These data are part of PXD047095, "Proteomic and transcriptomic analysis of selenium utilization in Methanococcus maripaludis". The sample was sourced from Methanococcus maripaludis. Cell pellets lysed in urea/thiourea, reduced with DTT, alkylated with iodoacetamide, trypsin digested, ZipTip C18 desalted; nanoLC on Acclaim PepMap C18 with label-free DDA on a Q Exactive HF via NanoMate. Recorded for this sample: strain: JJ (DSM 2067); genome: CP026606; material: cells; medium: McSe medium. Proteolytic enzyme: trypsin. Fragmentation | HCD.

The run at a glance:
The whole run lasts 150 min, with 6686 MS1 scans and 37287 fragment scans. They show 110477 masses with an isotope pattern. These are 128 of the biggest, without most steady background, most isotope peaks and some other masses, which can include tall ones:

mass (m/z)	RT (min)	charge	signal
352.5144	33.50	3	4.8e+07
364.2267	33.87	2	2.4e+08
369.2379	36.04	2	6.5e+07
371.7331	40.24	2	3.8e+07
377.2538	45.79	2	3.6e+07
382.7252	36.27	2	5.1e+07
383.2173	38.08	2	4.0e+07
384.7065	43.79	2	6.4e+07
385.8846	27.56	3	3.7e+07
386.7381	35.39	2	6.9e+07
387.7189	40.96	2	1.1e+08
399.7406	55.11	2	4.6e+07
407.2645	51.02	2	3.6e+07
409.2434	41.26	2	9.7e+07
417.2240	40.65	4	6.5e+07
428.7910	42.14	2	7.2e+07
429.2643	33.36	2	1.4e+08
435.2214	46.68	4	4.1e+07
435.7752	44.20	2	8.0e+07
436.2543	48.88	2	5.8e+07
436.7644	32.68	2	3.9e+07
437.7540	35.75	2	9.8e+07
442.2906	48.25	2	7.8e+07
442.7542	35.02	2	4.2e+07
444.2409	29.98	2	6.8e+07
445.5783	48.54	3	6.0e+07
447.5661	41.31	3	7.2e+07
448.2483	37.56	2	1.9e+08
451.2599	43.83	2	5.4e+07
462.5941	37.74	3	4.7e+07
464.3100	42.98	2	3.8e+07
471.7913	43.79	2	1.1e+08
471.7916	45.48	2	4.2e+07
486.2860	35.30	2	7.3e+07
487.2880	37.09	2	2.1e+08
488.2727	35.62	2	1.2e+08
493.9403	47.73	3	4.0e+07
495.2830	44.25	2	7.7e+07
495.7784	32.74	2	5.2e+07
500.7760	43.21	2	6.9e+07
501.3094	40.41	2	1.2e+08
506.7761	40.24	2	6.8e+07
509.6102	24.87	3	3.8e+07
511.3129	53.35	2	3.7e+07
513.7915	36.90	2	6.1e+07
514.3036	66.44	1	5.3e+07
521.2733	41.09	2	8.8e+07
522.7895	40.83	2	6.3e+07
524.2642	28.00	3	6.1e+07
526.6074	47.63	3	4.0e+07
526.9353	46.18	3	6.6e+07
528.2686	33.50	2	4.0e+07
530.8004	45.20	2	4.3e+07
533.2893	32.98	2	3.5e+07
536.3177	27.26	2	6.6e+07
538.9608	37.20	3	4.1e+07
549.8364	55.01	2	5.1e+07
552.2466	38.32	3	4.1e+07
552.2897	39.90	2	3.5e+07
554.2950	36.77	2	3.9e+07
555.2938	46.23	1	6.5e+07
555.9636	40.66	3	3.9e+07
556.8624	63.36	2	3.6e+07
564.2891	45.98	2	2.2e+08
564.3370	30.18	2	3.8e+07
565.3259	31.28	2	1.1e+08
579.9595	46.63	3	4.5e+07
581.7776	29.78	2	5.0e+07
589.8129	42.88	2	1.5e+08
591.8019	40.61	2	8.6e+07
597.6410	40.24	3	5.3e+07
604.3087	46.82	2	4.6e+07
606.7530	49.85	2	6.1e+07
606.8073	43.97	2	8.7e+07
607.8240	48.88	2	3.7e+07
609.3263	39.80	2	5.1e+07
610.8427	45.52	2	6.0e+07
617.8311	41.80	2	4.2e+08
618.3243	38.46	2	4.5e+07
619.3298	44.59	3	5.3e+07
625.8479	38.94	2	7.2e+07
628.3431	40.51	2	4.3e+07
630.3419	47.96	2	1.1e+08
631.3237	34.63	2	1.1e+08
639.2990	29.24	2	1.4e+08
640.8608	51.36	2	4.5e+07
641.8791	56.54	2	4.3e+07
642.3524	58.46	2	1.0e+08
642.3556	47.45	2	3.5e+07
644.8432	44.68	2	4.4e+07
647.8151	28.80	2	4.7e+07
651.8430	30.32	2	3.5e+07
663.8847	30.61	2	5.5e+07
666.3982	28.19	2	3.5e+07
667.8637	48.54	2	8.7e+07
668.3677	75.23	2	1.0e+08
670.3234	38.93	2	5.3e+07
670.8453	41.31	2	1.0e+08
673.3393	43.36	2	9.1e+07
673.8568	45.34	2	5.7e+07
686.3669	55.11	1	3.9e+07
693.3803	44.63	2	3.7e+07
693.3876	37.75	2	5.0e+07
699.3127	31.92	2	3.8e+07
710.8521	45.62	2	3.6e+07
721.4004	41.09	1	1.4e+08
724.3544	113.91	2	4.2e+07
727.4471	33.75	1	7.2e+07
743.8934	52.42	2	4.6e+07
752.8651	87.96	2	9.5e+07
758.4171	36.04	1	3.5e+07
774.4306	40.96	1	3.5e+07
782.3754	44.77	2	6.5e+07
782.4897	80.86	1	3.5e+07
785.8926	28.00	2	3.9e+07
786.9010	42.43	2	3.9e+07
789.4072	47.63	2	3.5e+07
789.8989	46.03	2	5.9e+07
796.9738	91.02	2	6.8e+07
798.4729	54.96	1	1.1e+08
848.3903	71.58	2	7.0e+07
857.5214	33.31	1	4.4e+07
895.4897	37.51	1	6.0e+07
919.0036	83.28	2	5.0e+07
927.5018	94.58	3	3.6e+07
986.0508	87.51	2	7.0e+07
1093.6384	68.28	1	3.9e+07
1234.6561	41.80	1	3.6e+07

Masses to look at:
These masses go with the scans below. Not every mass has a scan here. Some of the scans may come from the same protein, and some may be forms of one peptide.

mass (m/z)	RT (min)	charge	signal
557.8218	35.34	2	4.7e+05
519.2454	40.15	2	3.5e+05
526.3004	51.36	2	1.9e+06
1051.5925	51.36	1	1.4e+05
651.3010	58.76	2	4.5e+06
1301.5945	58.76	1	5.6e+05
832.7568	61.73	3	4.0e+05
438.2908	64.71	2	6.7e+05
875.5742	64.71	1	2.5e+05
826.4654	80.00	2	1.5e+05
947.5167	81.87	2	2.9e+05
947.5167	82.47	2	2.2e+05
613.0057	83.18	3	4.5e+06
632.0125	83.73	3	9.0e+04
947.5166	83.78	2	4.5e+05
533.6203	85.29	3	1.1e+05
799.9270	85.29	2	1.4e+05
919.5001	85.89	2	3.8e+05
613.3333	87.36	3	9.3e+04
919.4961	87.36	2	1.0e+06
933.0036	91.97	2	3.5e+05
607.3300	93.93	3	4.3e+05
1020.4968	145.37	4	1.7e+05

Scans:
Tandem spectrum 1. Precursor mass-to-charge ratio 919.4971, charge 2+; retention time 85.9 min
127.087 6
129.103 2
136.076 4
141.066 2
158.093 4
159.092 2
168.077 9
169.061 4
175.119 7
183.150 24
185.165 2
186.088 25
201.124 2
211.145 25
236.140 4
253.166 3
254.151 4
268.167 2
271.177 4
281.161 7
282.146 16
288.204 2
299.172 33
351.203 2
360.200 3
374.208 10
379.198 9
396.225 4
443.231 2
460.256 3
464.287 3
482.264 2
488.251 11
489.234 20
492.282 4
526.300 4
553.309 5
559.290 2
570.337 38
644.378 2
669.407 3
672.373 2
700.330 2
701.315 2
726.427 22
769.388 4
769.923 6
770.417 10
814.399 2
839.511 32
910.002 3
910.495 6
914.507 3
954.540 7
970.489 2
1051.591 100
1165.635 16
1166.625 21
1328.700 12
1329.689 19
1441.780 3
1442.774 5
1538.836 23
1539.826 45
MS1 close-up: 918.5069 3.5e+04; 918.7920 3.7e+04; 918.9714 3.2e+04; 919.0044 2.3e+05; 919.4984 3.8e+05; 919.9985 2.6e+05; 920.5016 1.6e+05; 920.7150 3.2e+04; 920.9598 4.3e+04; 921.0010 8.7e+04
First choice: QGIPLYN(+0.98)PDIGVPLGQR
Probability correct: 98%
Peak identities:
175.12: y1+ +R
360.20: y3+ +GQ
570.34: y5+ +PL
669.41: y6+ +V
726.43: y7+ +G
839.51: y8+ +I
954.54: y9+ +D
1051.59: y10+ +P
526.30: y10++
1166.63: y11+ +N(+0.98)
1329.69: y12+ +Y
1442.77: y13+ +L
1539.83: y14+ +P
770.42: y14++
186.09: b2+ +QG
299.17: b3+ +I
396.23: b4+ +P
672.37: b6+ +LY
553.31: y5-NH3+
168.08: b2-H2O+
169.06: b2-NH3+
281.16: b3-H2O+
282.15: b3-NH3+
379.20: b4-NH3+
492.28: b5-NH3+
769.39: b7-H2O+
158.09: a2+
271.18: a3+
644.38: a6+
910.50: precursor-H2O++
183.15: int(IP-CO)
211.15: int(IP)
254.15: int(GVP)
268.17: int(GIP)
374.21: int(PLY)
482.26: int(PDIGV)
489.23: int(PLYN(+0.98))
701.32: int(PLYN(+0.98)PD)
136.08: imm. Y

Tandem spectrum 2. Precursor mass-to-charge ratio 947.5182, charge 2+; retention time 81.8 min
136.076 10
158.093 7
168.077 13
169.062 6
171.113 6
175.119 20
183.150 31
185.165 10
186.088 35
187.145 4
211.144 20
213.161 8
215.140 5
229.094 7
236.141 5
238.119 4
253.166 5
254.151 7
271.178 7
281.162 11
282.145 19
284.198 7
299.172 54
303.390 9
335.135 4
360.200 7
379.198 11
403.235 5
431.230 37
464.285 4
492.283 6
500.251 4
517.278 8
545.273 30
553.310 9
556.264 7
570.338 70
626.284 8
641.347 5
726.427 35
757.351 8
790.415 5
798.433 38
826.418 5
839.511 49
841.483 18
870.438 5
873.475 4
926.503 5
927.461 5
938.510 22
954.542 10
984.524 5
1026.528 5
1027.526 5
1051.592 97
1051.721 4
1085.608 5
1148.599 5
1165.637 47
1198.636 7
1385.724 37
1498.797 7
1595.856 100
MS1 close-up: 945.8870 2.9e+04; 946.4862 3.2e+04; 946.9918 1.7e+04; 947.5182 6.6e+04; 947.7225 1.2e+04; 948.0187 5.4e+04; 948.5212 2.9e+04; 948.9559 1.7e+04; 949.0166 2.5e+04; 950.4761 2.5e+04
First choice: no reliable match

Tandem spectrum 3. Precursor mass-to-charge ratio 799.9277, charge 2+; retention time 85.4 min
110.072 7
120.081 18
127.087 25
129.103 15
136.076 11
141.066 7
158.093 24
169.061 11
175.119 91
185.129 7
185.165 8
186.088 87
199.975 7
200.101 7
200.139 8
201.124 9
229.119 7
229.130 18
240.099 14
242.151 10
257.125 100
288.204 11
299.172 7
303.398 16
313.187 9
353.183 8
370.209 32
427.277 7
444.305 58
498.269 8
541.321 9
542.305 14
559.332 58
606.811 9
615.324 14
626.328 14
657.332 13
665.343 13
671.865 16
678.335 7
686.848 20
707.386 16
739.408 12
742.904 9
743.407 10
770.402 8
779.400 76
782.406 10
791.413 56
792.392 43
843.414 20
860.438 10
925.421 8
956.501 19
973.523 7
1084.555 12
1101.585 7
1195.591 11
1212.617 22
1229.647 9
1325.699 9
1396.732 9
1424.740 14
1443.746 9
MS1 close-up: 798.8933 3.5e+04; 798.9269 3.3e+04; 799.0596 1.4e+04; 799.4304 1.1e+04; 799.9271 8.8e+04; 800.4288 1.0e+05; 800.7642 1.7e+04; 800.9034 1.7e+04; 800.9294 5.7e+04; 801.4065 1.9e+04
First choice: NAAIQQLWDDIRR
Probability correct: 99%
Peak identities:
175.12: y1+ +R
444.31: y3+ +IR
559.33: y4+ +D
860.44: y6+ +WD
973.52: y7+ +L
1101.59: y8+ +Q
1229.65: y9+ +Q
615.32: y9++
671.87: y10++ +I
707.39: y11++ +A
742.90: y12++ +A
186.09: b2+ +NA
257.13: b3+ +A
370.21: b4+ +I
498.27: b5+ +Q
626.33: b6+ +Q
739.41: b7+ +L
1424.74: b12+
427.28: y3-NH3+
541.32: y4-H2O+
542.31: y4-NH3+
657.33: y5-NH3+
843.41: y6-NH3+
956.50: y7-NH3+
1084.56: y8-NH3+
1212.62: y9-NH3+
606.81: y9-NH3++
1325.70: y10-NH3+
1396.73: y11-NH3+
169.06: b2-NH3+
240.10: b3-NH3+
353.18: b4-NH3+
158.09: a2+
229.13: a3+
791.41: precursor-NH3++
185.13: int(AI)
201.12: int(DI-CO)
229.12: int(DI)
242.15: int(IQ)
313.19: int(AIQ)
743.41: y12++ isotope

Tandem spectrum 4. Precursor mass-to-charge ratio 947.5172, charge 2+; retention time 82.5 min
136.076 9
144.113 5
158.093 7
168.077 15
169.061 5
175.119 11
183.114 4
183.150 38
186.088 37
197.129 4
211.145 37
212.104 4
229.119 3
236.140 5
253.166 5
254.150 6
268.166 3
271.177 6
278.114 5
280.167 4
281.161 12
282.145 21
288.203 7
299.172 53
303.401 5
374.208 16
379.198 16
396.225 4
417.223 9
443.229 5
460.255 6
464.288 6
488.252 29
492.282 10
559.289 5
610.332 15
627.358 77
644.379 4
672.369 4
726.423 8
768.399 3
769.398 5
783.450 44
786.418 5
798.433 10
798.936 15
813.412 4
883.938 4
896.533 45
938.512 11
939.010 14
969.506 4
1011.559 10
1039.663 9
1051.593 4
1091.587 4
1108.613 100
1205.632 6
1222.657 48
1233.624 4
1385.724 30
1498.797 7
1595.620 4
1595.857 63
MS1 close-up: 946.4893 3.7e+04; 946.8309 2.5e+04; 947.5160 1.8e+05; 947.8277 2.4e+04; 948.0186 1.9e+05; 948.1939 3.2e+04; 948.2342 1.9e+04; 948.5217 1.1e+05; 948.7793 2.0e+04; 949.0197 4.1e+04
First choice: unknown

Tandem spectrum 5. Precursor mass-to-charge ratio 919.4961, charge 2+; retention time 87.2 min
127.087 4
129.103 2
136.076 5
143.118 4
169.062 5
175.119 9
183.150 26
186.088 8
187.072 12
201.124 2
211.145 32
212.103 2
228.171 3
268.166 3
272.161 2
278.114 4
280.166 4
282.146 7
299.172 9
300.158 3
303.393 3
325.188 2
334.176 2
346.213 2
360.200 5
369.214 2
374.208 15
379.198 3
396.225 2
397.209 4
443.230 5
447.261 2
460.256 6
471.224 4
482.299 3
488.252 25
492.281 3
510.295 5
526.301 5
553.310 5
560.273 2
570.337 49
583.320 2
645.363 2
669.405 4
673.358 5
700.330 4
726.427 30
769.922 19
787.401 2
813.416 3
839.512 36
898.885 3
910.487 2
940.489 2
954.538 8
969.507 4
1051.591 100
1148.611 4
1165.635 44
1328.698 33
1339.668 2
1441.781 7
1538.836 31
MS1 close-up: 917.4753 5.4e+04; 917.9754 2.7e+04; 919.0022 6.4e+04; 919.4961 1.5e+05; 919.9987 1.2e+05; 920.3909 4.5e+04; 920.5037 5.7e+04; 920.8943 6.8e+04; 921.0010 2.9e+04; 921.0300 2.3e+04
Same precursor as scan 1. A modification may sit on another residue here, which would move the fragments between the two sites. Recurring here: scan 1's y3+, y5+, y6+, y7+, y8+, y9+, y10+ and y10++.
First choice: Q(+0.98)GIPLYNPDIGVPLGQR
Probability correct: 99%
Peak identities:
175.12: y1+ +R
360.20: y3+ +GQ
570.34: y5+ +PL
669.41: y6+ +V
726.43: y7+ +G
839.51: y8+ +I
954.54: y9+ +D
1051.59: y10+ +P
526.30: y10++
1165.64: y11+ +N
583.32: y11++
1328.70: y12+ +Y
1441.78: y13+ +L
1538.84: y14+ +P
769.92: y14++
187.07: b2+ +Q(+0.98)G
300.16: b3+ +I
397.21: b4+ +P
510.30: b5+ +L
673.36: b6+ +Y
787.40: b7+ +N
553.31: y5-NH3+
1148.61: y11-NH3+
169.06: b2-H2O+
282.15: b3-H2O+
379.20: b4-H2O+
492.28: b5-H2O+
272.16: a3+
369.21: a4+
482.30: a5+
645.36: a6+
910.49: precursor-H2O++
183.15: int(IP-CO)
186.09: int(GQ)
211.15: int(IP)
212.10: int(NP)
268.17: int(GIP)
278.11: int(YN)
299.17: int(LGQ)
374.21: int(PLY)
396.23: int(PLGQ)
488.25: int(PLYN)
700.33: int(PLYNPD)
136.08: imm. Y

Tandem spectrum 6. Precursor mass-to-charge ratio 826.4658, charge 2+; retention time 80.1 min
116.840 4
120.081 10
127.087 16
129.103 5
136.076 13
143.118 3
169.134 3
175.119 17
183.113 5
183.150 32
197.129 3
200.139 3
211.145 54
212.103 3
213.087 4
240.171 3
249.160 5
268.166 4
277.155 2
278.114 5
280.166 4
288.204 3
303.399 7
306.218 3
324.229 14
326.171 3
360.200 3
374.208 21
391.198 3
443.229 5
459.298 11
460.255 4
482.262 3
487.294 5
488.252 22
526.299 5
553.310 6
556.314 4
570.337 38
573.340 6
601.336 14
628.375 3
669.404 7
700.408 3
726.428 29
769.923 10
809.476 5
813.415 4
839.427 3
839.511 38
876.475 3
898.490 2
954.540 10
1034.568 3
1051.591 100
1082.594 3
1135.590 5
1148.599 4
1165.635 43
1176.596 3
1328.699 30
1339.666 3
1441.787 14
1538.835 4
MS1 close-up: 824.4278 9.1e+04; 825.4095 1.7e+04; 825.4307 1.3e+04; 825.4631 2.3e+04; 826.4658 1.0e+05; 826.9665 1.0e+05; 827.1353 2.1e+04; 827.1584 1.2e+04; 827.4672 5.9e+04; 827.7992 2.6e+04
Compared with scan 5, this peptide measures about 186.06 Da lighter. Recurring here: scan 5's y9+, y10+, y10++, y11+, y12+, y13+, y14+ and y14++. Shifted by that mass: scan 5's b4+ to 211.15 (b2+ here), b5+ to 324.23 (b3+ here), b6+ to 487.29 (b4+ here), b7+ to 601.34 (b5+ here).
First choice: IPLYNPDIGVPLGQR
Probability correct: 99%
Peak identities:
175.12: y1+ +R
360.20: y3+ +GQ
570.34: y5+ +PL
669.40: y6+ +V
726.43: y7+ +G
839.51: y8+ +I
954.54: y9+ +D
1051.59: y10+ +P
526.30: y10++
1165.64: y11+ +N
1328.70: y12+ +Y
1441.79: y13+ +L
1538.84: y14+ +P
769.92: y14++
211.15: b2+ +IP
324.23: b3+ +L
487.29: b4+ +Y
601.34: b5+ +N
813.42: b7+ +PD
1082.59: b10+ +IGV
553.31: y5-NH3+
1034.57: y10-NH3+
1148.60: y11-NH3+
306.22: b3-H2O+
183.15: a2+
459.30: a4+
573.34: a5+
169.13: int(VP-CO)
197.13: int(VP)
212.10: int(NP)
213.09: int(PD)
249.16: int(LY-CO)
268.17: int(PLG)
277.16: int(LY)
278.11: int(YN)
326.17: int(PDI)
374.21: int(PLY)
391.20: int(LYN)
482.26: int(PDIGV)
488.25: int(PLYN)
136.08: imm. Y

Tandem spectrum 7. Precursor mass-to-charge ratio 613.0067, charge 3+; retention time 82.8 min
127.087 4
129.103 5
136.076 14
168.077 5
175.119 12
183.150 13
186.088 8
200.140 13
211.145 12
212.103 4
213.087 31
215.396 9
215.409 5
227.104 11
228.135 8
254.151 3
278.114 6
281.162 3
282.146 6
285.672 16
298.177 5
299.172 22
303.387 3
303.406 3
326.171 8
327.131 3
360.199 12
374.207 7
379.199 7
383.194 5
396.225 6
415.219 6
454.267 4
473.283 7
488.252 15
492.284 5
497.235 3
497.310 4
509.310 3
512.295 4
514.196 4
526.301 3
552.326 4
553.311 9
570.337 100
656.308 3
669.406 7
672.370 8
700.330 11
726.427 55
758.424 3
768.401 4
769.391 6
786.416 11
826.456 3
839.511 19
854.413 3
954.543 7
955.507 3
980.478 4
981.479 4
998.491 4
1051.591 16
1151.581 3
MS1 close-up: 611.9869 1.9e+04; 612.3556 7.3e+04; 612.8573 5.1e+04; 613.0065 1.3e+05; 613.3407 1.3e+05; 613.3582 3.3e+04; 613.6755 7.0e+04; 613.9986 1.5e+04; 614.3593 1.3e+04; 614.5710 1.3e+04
Compared with scan 5, the neutral mass is about 0.98 Da lighter. Recurring here: that scan's y3+, y5+, y6+, y7+, y8+, y9+, y10+ and y10++. Moved by the same mass: scan 5's b2+ to 186.09, b3+ to 299.17, b4+ to 396.23, b5+ to 509.31, b6+ to 672.37.
First choice: QGIPLYNPDIGVPLGQR
Probability correct: 99%
Peak identities:
175.12: y1+ +R
360.20: y3+ +GQ
473.28: y4+ +L
570.34: y5+ +P
285.67: y5++
669.41: y6+ +V
726.43: y7+ +G
839.51: y8+ +I
954.54: y9+ +D
1051.59: y10+ +P
526.30: y10++
826.46: y15++
186.09: b2+ +QG
299.17: b3+ +I
396.23: b4+ +P
509.31: b5+ +L
672.37: b6+ +Y
786.42: b7+ +N
998.49: b9+ +PD
553.31: y5-NH3+
168.08: b2-H2O+
281.16: b3-H2O+
282.15: b3-NH3+
379.20: b4-NH3+
492.28: b5-NH3+
768.40: b7-H2O+
769.39: b7-NH3+
980.48: b9-H2O+
1151.58: b11-NH3+
758.42: a7+
183.15: int(IP-CO)
211.15: int(IP)
212.10: int(NP)
213.09: int(PD)
254.15: int(GVP)
278.11: int(YN)
326.17: int(PDI)
327.13: int(NPD)
374.21: int(PLY)
383.19: int(PDIG)
488.25: int(PLYN)
700.33: int(PLYNPD)
136.08: imm. Y
981.48: b9-H2O+ isotope

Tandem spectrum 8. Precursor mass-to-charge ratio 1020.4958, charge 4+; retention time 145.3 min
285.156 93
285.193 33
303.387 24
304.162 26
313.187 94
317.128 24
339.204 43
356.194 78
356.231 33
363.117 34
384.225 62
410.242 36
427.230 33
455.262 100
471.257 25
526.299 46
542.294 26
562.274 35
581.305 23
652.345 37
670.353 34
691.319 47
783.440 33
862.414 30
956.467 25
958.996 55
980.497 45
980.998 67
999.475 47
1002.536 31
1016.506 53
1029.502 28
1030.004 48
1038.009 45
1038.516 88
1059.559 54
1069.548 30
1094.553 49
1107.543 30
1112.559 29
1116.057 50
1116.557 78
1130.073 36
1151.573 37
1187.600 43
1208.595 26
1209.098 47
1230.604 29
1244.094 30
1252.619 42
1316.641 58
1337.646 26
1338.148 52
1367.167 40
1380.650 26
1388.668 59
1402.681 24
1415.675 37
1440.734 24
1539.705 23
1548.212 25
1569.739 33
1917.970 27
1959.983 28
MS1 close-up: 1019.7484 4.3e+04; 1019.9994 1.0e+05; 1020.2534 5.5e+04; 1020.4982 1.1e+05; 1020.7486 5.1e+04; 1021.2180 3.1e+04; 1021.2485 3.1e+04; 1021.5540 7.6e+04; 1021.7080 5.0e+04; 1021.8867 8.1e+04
First choice: AAVAAAASGISVC(+57.02)M(+15.99)ATGNSNAGVN(+0.98)GWYLSQLLHKEYHSR
Probability correct: 85%
Peak identities:
562.27: y4+
691.32: y5+ +E
956.47: y7+ +HK
1069.55: y8+ +L
959.00: y15++
1016.51: y16++ +N(+0.98)
1094.55: y18++ +GV
1130.07: y19++ +A
1230.60: y21++ +SN
313.19: b4+
384.23: b5+ +A
455.26: b6+ +A
526.30: b7+ +A
670.35: b9+ +SG
783.44: b10+ +I
652.35: b9-H2O+
285.19: a4+
356.23: a5+
285.16: int(AAAA)

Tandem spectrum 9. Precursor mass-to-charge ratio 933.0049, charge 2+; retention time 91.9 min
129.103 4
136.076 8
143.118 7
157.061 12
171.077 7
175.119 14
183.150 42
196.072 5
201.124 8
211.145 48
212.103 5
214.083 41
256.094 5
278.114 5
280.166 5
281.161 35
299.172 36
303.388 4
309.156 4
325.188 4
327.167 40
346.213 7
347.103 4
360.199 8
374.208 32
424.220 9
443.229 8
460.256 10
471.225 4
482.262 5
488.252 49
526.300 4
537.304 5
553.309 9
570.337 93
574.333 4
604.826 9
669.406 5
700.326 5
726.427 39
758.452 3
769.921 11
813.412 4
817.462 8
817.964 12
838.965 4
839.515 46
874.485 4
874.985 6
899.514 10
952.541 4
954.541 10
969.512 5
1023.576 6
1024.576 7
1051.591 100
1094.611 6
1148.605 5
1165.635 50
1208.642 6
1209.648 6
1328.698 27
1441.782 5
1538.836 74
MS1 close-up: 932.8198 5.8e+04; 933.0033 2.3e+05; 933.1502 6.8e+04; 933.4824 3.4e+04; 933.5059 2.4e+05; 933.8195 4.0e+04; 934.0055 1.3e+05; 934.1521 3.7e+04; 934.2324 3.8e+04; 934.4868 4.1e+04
Compared with scan 7, the neutral mass is about 28.00 Da heavier. Recurring here: scan 7's y3+, y5+, y6+, y7+, y8+, y9+, y10+ and y10++. Shifted by that mass: that scan's b2+ to 214.08, b3+ to 327.17, b4+ to 424.22, b5+ to 537.30.
First choice: (+27.99)-QGIPLYNPDIGVPLGQR
Probability correct: 90%
Peak identities:
175.12: y1+ +R
360.20: y3+ +GQ
570.34: y5+ +PL
669.41: y6+ +V
726.43: y7+ +G
839.52: y8+ +I
954.54: y9+ +D
1051.59: y10+ +P
526.30: y10++
1165.64: y11+ +N
1328.70: y12+ +Y
1441.78: y13+ +L
1538.84: y14+ +P
769.92: y14++
157.06: b1+ +(+27.99)-Q
214.08: b2+ +G
327.17: b3+ +I
424.22: b4+ +P
537.30: b5+ +L
553.31: y5-NH3+
1148.61: y11-NH3+
817.46: y15-H2O++
196.07: b2-H2O+
309.16: b3-H2O+
299.17: a3+
183.15: int(IP-CO)
211.15: int(IP)
212.10: int(NP)
278.11: int(YN)
374.21: int(PLY)
482.26: int(PDIGV)
488.25: int(PLYN)
136.08: imm. Y
817.96: y15-H2O++ isotope

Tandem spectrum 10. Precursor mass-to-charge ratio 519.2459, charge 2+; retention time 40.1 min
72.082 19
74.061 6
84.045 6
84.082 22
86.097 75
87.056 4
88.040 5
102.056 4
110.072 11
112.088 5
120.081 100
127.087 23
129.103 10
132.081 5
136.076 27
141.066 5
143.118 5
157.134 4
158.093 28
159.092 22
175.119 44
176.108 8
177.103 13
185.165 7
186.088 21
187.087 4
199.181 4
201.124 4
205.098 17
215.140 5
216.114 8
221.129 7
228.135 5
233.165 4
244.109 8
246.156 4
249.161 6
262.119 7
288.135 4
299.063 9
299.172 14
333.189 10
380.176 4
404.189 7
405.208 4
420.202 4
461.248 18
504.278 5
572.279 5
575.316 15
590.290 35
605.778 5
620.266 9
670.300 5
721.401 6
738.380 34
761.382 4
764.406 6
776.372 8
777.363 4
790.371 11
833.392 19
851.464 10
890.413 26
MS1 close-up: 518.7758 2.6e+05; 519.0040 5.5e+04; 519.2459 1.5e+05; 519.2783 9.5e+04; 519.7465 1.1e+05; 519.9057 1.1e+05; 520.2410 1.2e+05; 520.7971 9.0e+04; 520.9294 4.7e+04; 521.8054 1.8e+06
First choice: FGGWEQSAR
Probability correct: 99%
Peak identities:
175.12: y1+ +R
246.16: y2+ +A
333.19: y3+ +S
461.25: y4+ +Q
590.29: y5+ +E
776.37: y6+ +W
833.39: y7+ +G
890.41: y8+ +G
205.10: b2+ +FG
262.12: b3+ +G
158.09: y1-NH3+
572.28: y5-H2O+
380.18: y6-NH3++
187.09: b2-H2O+
244.11: b3-H2O+
177.10: a2+
84.05: imm. E-H2O
102.06: imm. E
112.09: imm. R-NH3
120.08: imm. F
159.09: imm. W

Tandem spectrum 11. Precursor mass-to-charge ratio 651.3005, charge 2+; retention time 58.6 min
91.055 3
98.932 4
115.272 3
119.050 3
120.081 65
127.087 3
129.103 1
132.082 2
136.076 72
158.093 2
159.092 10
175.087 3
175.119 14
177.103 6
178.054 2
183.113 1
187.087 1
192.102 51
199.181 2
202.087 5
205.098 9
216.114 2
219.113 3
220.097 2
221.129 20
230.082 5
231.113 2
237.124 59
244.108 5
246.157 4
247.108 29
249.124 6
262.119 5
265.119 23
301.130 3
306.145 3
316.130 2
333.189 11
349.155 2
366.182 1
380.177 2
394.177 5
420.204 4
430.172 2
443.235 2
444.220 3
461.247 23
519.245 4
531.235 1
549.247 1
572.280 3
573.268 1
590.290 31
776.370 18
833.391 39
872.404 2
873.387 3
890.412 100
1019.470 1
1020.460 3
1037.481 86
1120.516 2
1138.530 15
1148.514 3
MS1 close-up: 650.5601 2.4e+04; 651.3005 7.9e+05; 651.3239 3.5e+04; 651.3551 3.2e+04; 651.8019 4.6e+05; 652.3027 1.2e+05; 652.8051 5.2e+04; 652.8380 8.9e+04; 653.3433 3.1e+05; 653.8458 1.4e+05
Compared with scan 10, the neutral mass is about 264.11 Da heavier. Recurring here: scan 10's y1+, y2+, y3+, y4+, y5+, y6+, y7+ and y8+.
First choice: YTFGGWEQSAR
Probability correct: 99%
Peak identities:
175.12: y1+ +R
246.16: y2+ +A
333.19: y3+ +S
461.25: y4+ +Q
590.29: y5+ +E
776.37: y6+ +W
833.39: y7+ +G
890.41: y8+ +G
1037.48: y9+ +F
519.25: y9++
1138.53: y10+ +T
265.12: b2+ +YT
158.09: y1-NH3+
443.24: y4-H2O+
444.22: y4-NH3+
572.28: y5-H2O+
573.27: y5-NH3+
380.18: y6-NH3++
872.40: y8-H2O+
873.39: y8-NH3+
1019.47: y9-H2O+
1020.46: y9-NH3+
1120.52: y10-H2O+
247.11: b2-H2O+
394.18: b3-H2O+
237.12: a2+
177.10: int(FG-CO)
205.10: int(FG)
216.11: int(GW-CO)
221.13: int(TF-CO)
231.11: int(TF-H2O)
244.11: int(GW)
249.12: int(TF)
262.12: int(FGG)
301.13: int(GGW)
306.15: int(TFG)
316.13: int(WE)
430.17: int(GGWE)
120.08: imm. F
136.08: imm. Y
159.09: imm. W

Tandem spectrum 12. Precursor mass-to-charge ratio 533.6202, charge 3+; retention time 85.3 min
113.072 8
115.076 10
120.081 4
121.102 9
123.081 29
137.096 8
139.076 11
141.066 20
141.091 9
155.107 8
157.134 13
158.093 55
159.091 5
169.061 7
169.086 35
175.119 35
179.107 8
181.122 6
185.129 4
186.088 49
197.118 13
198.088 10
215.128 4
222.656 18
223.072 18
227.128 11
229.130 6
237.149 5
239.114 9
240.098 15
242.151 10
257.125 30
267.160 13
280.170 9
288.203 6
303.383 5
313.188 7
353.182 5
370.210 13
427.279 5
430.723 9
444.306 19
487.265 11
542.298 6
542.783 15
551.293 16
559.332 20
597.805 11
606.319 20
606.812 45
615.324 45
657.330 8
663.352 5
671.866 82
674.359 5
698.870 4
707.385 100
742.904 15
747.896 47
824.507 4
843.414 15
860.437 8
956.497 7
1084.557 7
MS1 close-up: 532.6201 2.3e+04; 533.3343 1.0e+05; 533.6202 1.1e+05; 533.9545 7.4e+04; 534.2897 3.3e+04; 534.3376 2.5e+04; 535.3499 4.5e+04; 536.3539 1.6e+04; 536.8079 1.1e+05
Same neutral mass as scan 3, in a different charge state and at about the same time. The peaks in common include scan 3's y1+, y3+, y4+, y6+, y9++, y10++, y11++ and y12++.
First choice: NAAIQQLWDDIRR
Probability correct: 99%
Peak identities:
175.12: y1+ +R
444.31: y3+ +IR
222.66: y3++
559.33: y4+ +D
280.17: y4++
674.36: y5+ +D
860.44: y6+ +W
430.72: y6++
487.27: y7++ +L
551.29: y8++ +Q
615.32: y9++ +Q
671.87: y10++ +I
707.39: y11++ +A
742.90: y12++ +A
186.09: b2+ +NA
257.13: b3+ +A
370.21: b4+ +I
427.28: y3-NH3+
657.33: y5-NH3+
843.41: y6-NH3+
956.50: y7-NH3+
1084.56: y8-NH3+
542.78: y8-NH3++
606.32: y9-H2O++
606.81: y9-NH3++
663.35: y10-NH3++
698.87: y11-NH3++
169.06: b2-NH3+
239.11: b3-H2O+
240.10: b3-NH3+
353.18: b4-NH3+
158.09: a2+
229.13: a3+
157.13: int(AI-CO)
185.13: int(AI)
242.15: int(IQ)
313.19: int(AIQ)
159.09: imm. W

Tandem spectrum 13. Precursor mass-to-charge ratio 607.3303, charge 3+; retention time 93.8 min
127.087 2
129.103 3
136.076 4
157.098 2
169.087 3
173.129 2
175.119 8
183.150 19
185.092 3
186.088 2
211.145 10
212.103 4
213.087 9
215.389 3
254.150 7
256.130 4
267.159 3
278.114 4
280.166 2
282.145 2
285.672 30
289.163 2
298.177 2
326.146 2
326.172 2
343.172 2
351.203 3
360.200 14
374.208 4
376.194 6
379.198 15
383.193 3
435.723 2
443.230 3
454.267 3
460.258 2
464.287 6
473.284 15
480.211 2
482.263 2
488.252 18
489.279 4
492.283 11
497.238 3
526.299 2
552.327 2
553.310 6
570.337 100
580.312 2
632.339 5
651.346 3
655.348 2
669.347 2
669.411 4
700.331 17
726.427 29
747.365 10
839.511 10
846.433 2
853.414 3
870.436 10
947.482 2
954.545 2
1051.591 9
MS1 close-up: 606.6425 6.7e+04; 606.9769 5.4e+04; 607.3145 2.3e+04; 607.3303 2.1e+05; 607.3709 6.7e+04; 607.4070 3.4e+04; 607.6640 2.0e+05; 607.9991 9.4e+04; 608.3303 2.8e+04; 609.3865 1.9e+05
Against scan 7, the neutral mass is about 17.03 Da lighter. Recurring here: scan 7's y5+, y5++, y6+, y7+, y8+, y9+, y10+ and y10++. Shifted by that mass: scan 7's b3+ to 282.15, b4+ to 379.20, b5+ to 492.28, b6+ to 655.35.
First choice: (-17.03)-QGIPLYNPDIGVPLGQR
Probability correct: 99%
Peak identities:
175.12: y1+ +R
360.20: y3+ +GQ
473.28: y4+ +L
570.34: y5+ +P
285.67: y5++
669.41: y6+ +V
726.43: y7+ +G
839.51: y8+ +I
954.55: y9+ +D
1051.59: y10+ +P
526.30: y10++
282.15: b3+ +(-17.03)-QGI
379.20: b4+ +P
492.28: b5+ +L
655.35: b6+ +Y
343.17: y3-NH3+
553.31: y5-NH3+
254.15: a3+
351.20: a4+
464.29: a5+
129.10: int(GV-CO)
157.10: int(GV)
183.15: int(IP-CO)
185.09: int(PD-CO)
186.09: int(GQ)
211.15: int(IP)
212.10: int(NP)
213.09: int(PD)
278.11: int(YN)
326.17: int(PDI)
374.21: int(PLY)
383.19: int(PDIG)
482.26: int(PDIGV)
488.25: int(PLYN)
700.33: int(PLYNPD)
136.08: imm. Y

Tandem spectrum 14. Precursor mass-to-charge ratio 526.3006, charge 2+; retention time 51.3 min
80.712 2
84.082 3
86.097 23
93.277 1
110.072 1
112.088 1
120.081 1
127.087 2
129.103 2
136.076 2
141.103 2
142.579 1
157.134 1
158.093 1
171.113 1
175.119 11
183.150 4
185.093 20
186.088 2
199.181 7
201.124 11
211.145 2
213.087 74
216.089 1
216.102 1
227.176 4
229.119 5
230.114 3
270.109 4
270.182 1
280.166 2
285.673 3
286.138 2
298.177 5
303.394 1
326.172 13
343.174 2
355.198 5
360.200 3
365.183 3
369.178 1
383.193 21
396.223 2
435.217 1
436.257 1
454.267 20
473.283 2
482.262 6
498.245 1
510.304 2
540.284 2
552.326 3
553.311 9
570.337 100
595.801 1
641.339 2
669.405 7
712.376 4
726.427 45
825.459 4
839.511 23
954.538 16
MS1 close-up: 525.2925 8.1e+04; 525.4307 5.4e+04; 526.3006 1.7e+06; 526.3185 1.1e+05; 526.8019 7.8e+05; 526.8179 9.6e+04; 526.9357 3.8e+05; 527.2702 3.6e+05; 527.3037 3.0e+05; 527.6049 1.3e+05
Against scan 6, the neutral mass is about 600.33 Da lighter. The peaks in common include that scan's y1+, y3+, y5+, y6+, y7+, y8+ and y9+. Moved by the same mass: that scan's b7+ to 213.09 (b2+ here), b10+ to 482.26 (b5+ here).
First choice: PDIGVPLGQR
Probability correct: 99%
Peak identities:
175.12: y1+ +R
360.20: y3+ +GQ
473.28: y4+ +L
570.34: y5+ +P
285.67: y5++
669.41: y6+ +V
726.43: y7+ +G
839.51: y8+ +I
954.54: y9+ +D
213.09: b2+ +PD
326.17: b3+ +I
383.19: b4+ +G
482.26: b5+ +V
158.09: y1-NH3+
343.17: y3-NH3+
553.31: y5-NH3+
365.18: b4-H2O+
185.09: a2+
298.18: a3+
355.20: a4+
454.27: a5+
171.11: int(IG)
183.15: int(PL-CO)
186.09: int(GQ)
201.12: int(DI-CO)
211.15: int(PL)
229.12: int(DI)
270.18: int(IGV)
286.14: int(DIG)
396.22: int(PLGQ)
86.10: imm. L/I
112.09: imm. R-NH3

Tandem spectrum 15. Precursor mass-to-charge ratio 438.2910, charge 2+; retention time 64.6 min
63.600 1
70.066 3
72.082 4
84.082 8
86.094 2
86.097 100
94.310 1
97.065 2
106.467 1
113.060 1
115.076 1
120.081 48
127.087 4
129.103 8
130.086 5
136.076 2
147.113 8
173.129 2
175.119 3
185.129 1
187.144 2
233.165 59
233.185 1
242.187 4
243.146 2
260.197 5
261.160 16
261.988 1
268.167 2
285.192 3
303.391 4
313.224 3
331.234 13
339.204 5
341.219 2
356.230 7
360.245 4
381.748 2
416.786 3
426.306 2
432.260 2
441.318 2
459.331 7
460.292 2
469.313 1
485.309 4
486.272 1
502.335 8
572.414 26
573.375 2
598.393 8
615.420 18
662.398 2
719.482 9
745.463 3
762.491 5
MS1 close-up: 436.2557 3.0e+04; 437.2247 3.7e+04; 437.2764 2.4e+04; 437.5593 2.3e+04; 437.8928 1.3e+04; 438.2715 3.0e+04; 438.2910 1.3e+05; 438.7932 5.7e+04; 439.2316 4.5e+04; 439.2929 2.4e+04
First choice: LFLK(+43.01)ALK
Probability correct: 90%
Peak identities:
147.11: y1+ +K
260.20: y2+ +L
331.23: y3+ +A
502.34: y4+ +K(+43.01)
615.42: y5+ +L
762.49: y6+ +F
381.75: y6++
261.16: b2+ +LF
129.10: y1-H2O+
130.09: y1-NH3+
242.19: y2-H2O+
313.22: y3-H2O+
485.31: y4-NH3+
598.39: y5-NH3+
745.46: y6-NH3+
356.23: b3-H2O+
233.17: a2+
185.13: int(AL)
243.15: int(K(+43.01)A)
285.19: int(LK(+43.01))
432.26: int(FLK(+43.01))
469.31: int(LK(+43.01)AL)
84.08: imm. K-NH3
86.10: imm. L/I
120.08: imm. F

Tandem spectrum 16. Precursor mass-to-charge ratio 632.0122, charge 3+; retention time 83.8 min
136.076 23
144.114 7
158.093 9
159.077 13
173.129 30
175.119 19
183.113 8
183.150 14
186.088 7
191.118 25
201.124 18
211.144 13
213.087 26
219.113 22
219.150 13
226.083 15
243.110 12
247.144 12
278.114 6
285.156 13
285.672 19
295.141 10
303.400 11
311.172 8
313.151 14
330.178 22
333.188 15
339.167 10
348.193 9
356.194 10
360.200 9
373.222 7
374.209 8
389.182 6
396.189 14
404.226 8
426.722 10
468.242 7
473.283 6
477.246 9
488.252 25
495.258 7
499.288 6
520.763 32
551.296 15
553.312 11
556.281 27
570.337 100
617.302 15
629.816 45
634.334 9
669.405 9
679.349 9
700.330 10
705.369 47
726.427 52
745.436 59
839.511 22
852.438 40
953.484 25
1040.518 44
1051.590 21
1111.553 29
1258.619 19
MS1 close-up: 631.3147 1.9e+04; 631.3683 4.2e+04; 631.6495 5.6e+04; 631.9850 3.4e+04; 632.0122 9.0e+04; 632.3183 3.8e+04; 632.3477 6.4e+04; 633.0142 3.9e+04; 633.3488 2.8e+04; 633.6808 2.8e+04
Against scan 7, the neutral mass is about 57.02 Da heavier. Shared peaks include scan 7's y3+, y4+, y5+, y5++, y6+, y7+, y8+ and y10+. Moved by the same mass: scan 7's b2+ to 243.11, b3+ to 356.19.
First choice: (+57.02)-QGIPLYNPDIGVPLGQR
Probability correct: 85%
Peak identities:
175.12: y1+ +R
360.20: y3+ +GQ
473.28: y4+ +L
570.34: y5+ +P
285.67: y5++
669.41: y6+ +V
726.43: y7+ +G
839.51: y8+ +I
1051.59: y10+ +PD
186.09: b1+ +(+57.02)-Q
243.11: b2+ +G
356.19: b3+ +I
553.31: y5-NH3+
226.08: b2-NH3+
339.17: b3-NH3+
158.09: a1+
374.21: int(PLY)
488.25: int(PLYN)
700.33: int(PLYNPD)
136.08: imm. Y

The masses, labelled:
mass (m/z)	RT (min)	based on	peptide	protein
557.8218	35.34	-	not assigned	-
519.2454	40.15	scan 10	FGGWEQSAR	mcrA
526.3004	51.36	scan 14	PDIGVPLGQR	mcrA
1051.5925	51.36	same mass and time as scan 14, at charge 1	PDIGVPLGQR	mcrA
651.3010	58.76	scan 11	YTFGGWEQSAR	mcrA
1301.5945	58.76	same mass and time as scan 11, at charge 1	YTFGGWEQSAR	mcrA
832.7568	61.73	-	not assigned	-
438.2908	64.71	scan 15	LFLK(+43.01)ALK	mcrA
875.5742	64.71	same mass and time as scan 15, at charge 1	LFLK(+43.01)ALK	mcrA
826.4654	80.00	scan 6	IPLYNPDIGVPLGQR	mcrA
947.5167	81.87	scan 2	not assigned	-
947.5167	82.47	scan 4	not assigned	-
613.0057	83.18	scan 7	QGIPLYNPDIGVPLGQR	mcrA
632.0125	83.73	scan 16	(+57.02)-QGIPLYNPDIGVPLGQR	mcrA
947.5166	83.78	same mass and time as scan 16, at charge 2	(+57.02)-QGIPLYNPDIGVPLGQR	mcrA
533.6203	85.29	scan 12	NAAIQQLWDDIRR	mcrA
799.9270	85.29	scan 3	NAAIQQLWDDIRR	mcrA
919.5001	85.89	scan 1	QGIPLYN(+0.98)PDIGVPLGQR	mcrA
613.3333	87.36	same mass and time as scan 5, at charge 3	Q(+0.98)GIPLYNPDIGVPLGQR	mcrA
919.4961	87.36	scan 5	Q(+0.98)GIPLYNPDIGVPLGQR	mcrA
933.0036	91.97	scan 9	(+27.99)-QGIPLYNPDIGVPLGQR	mcrA
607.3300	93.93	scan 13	(-17.03)-QGIPLYNPDIGVPLGQR	mcrA
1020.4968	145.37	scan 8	AAVAAAASGISVC(+57.02)M(+15.99)ATGNSNAGVN(+0.98)GWYLSQLLHKEYHSR	a variant or close relative of mcrA

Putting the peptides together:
- Scans 1, 3, 5, 6, 7, 8, 9, 10, 11, 12, 13, 14, 15 and 16: 8 peptides of Methyl-coenzyme M reductase subunit alpha (mcrA, A0A7J9PKB0) or of its close relatives.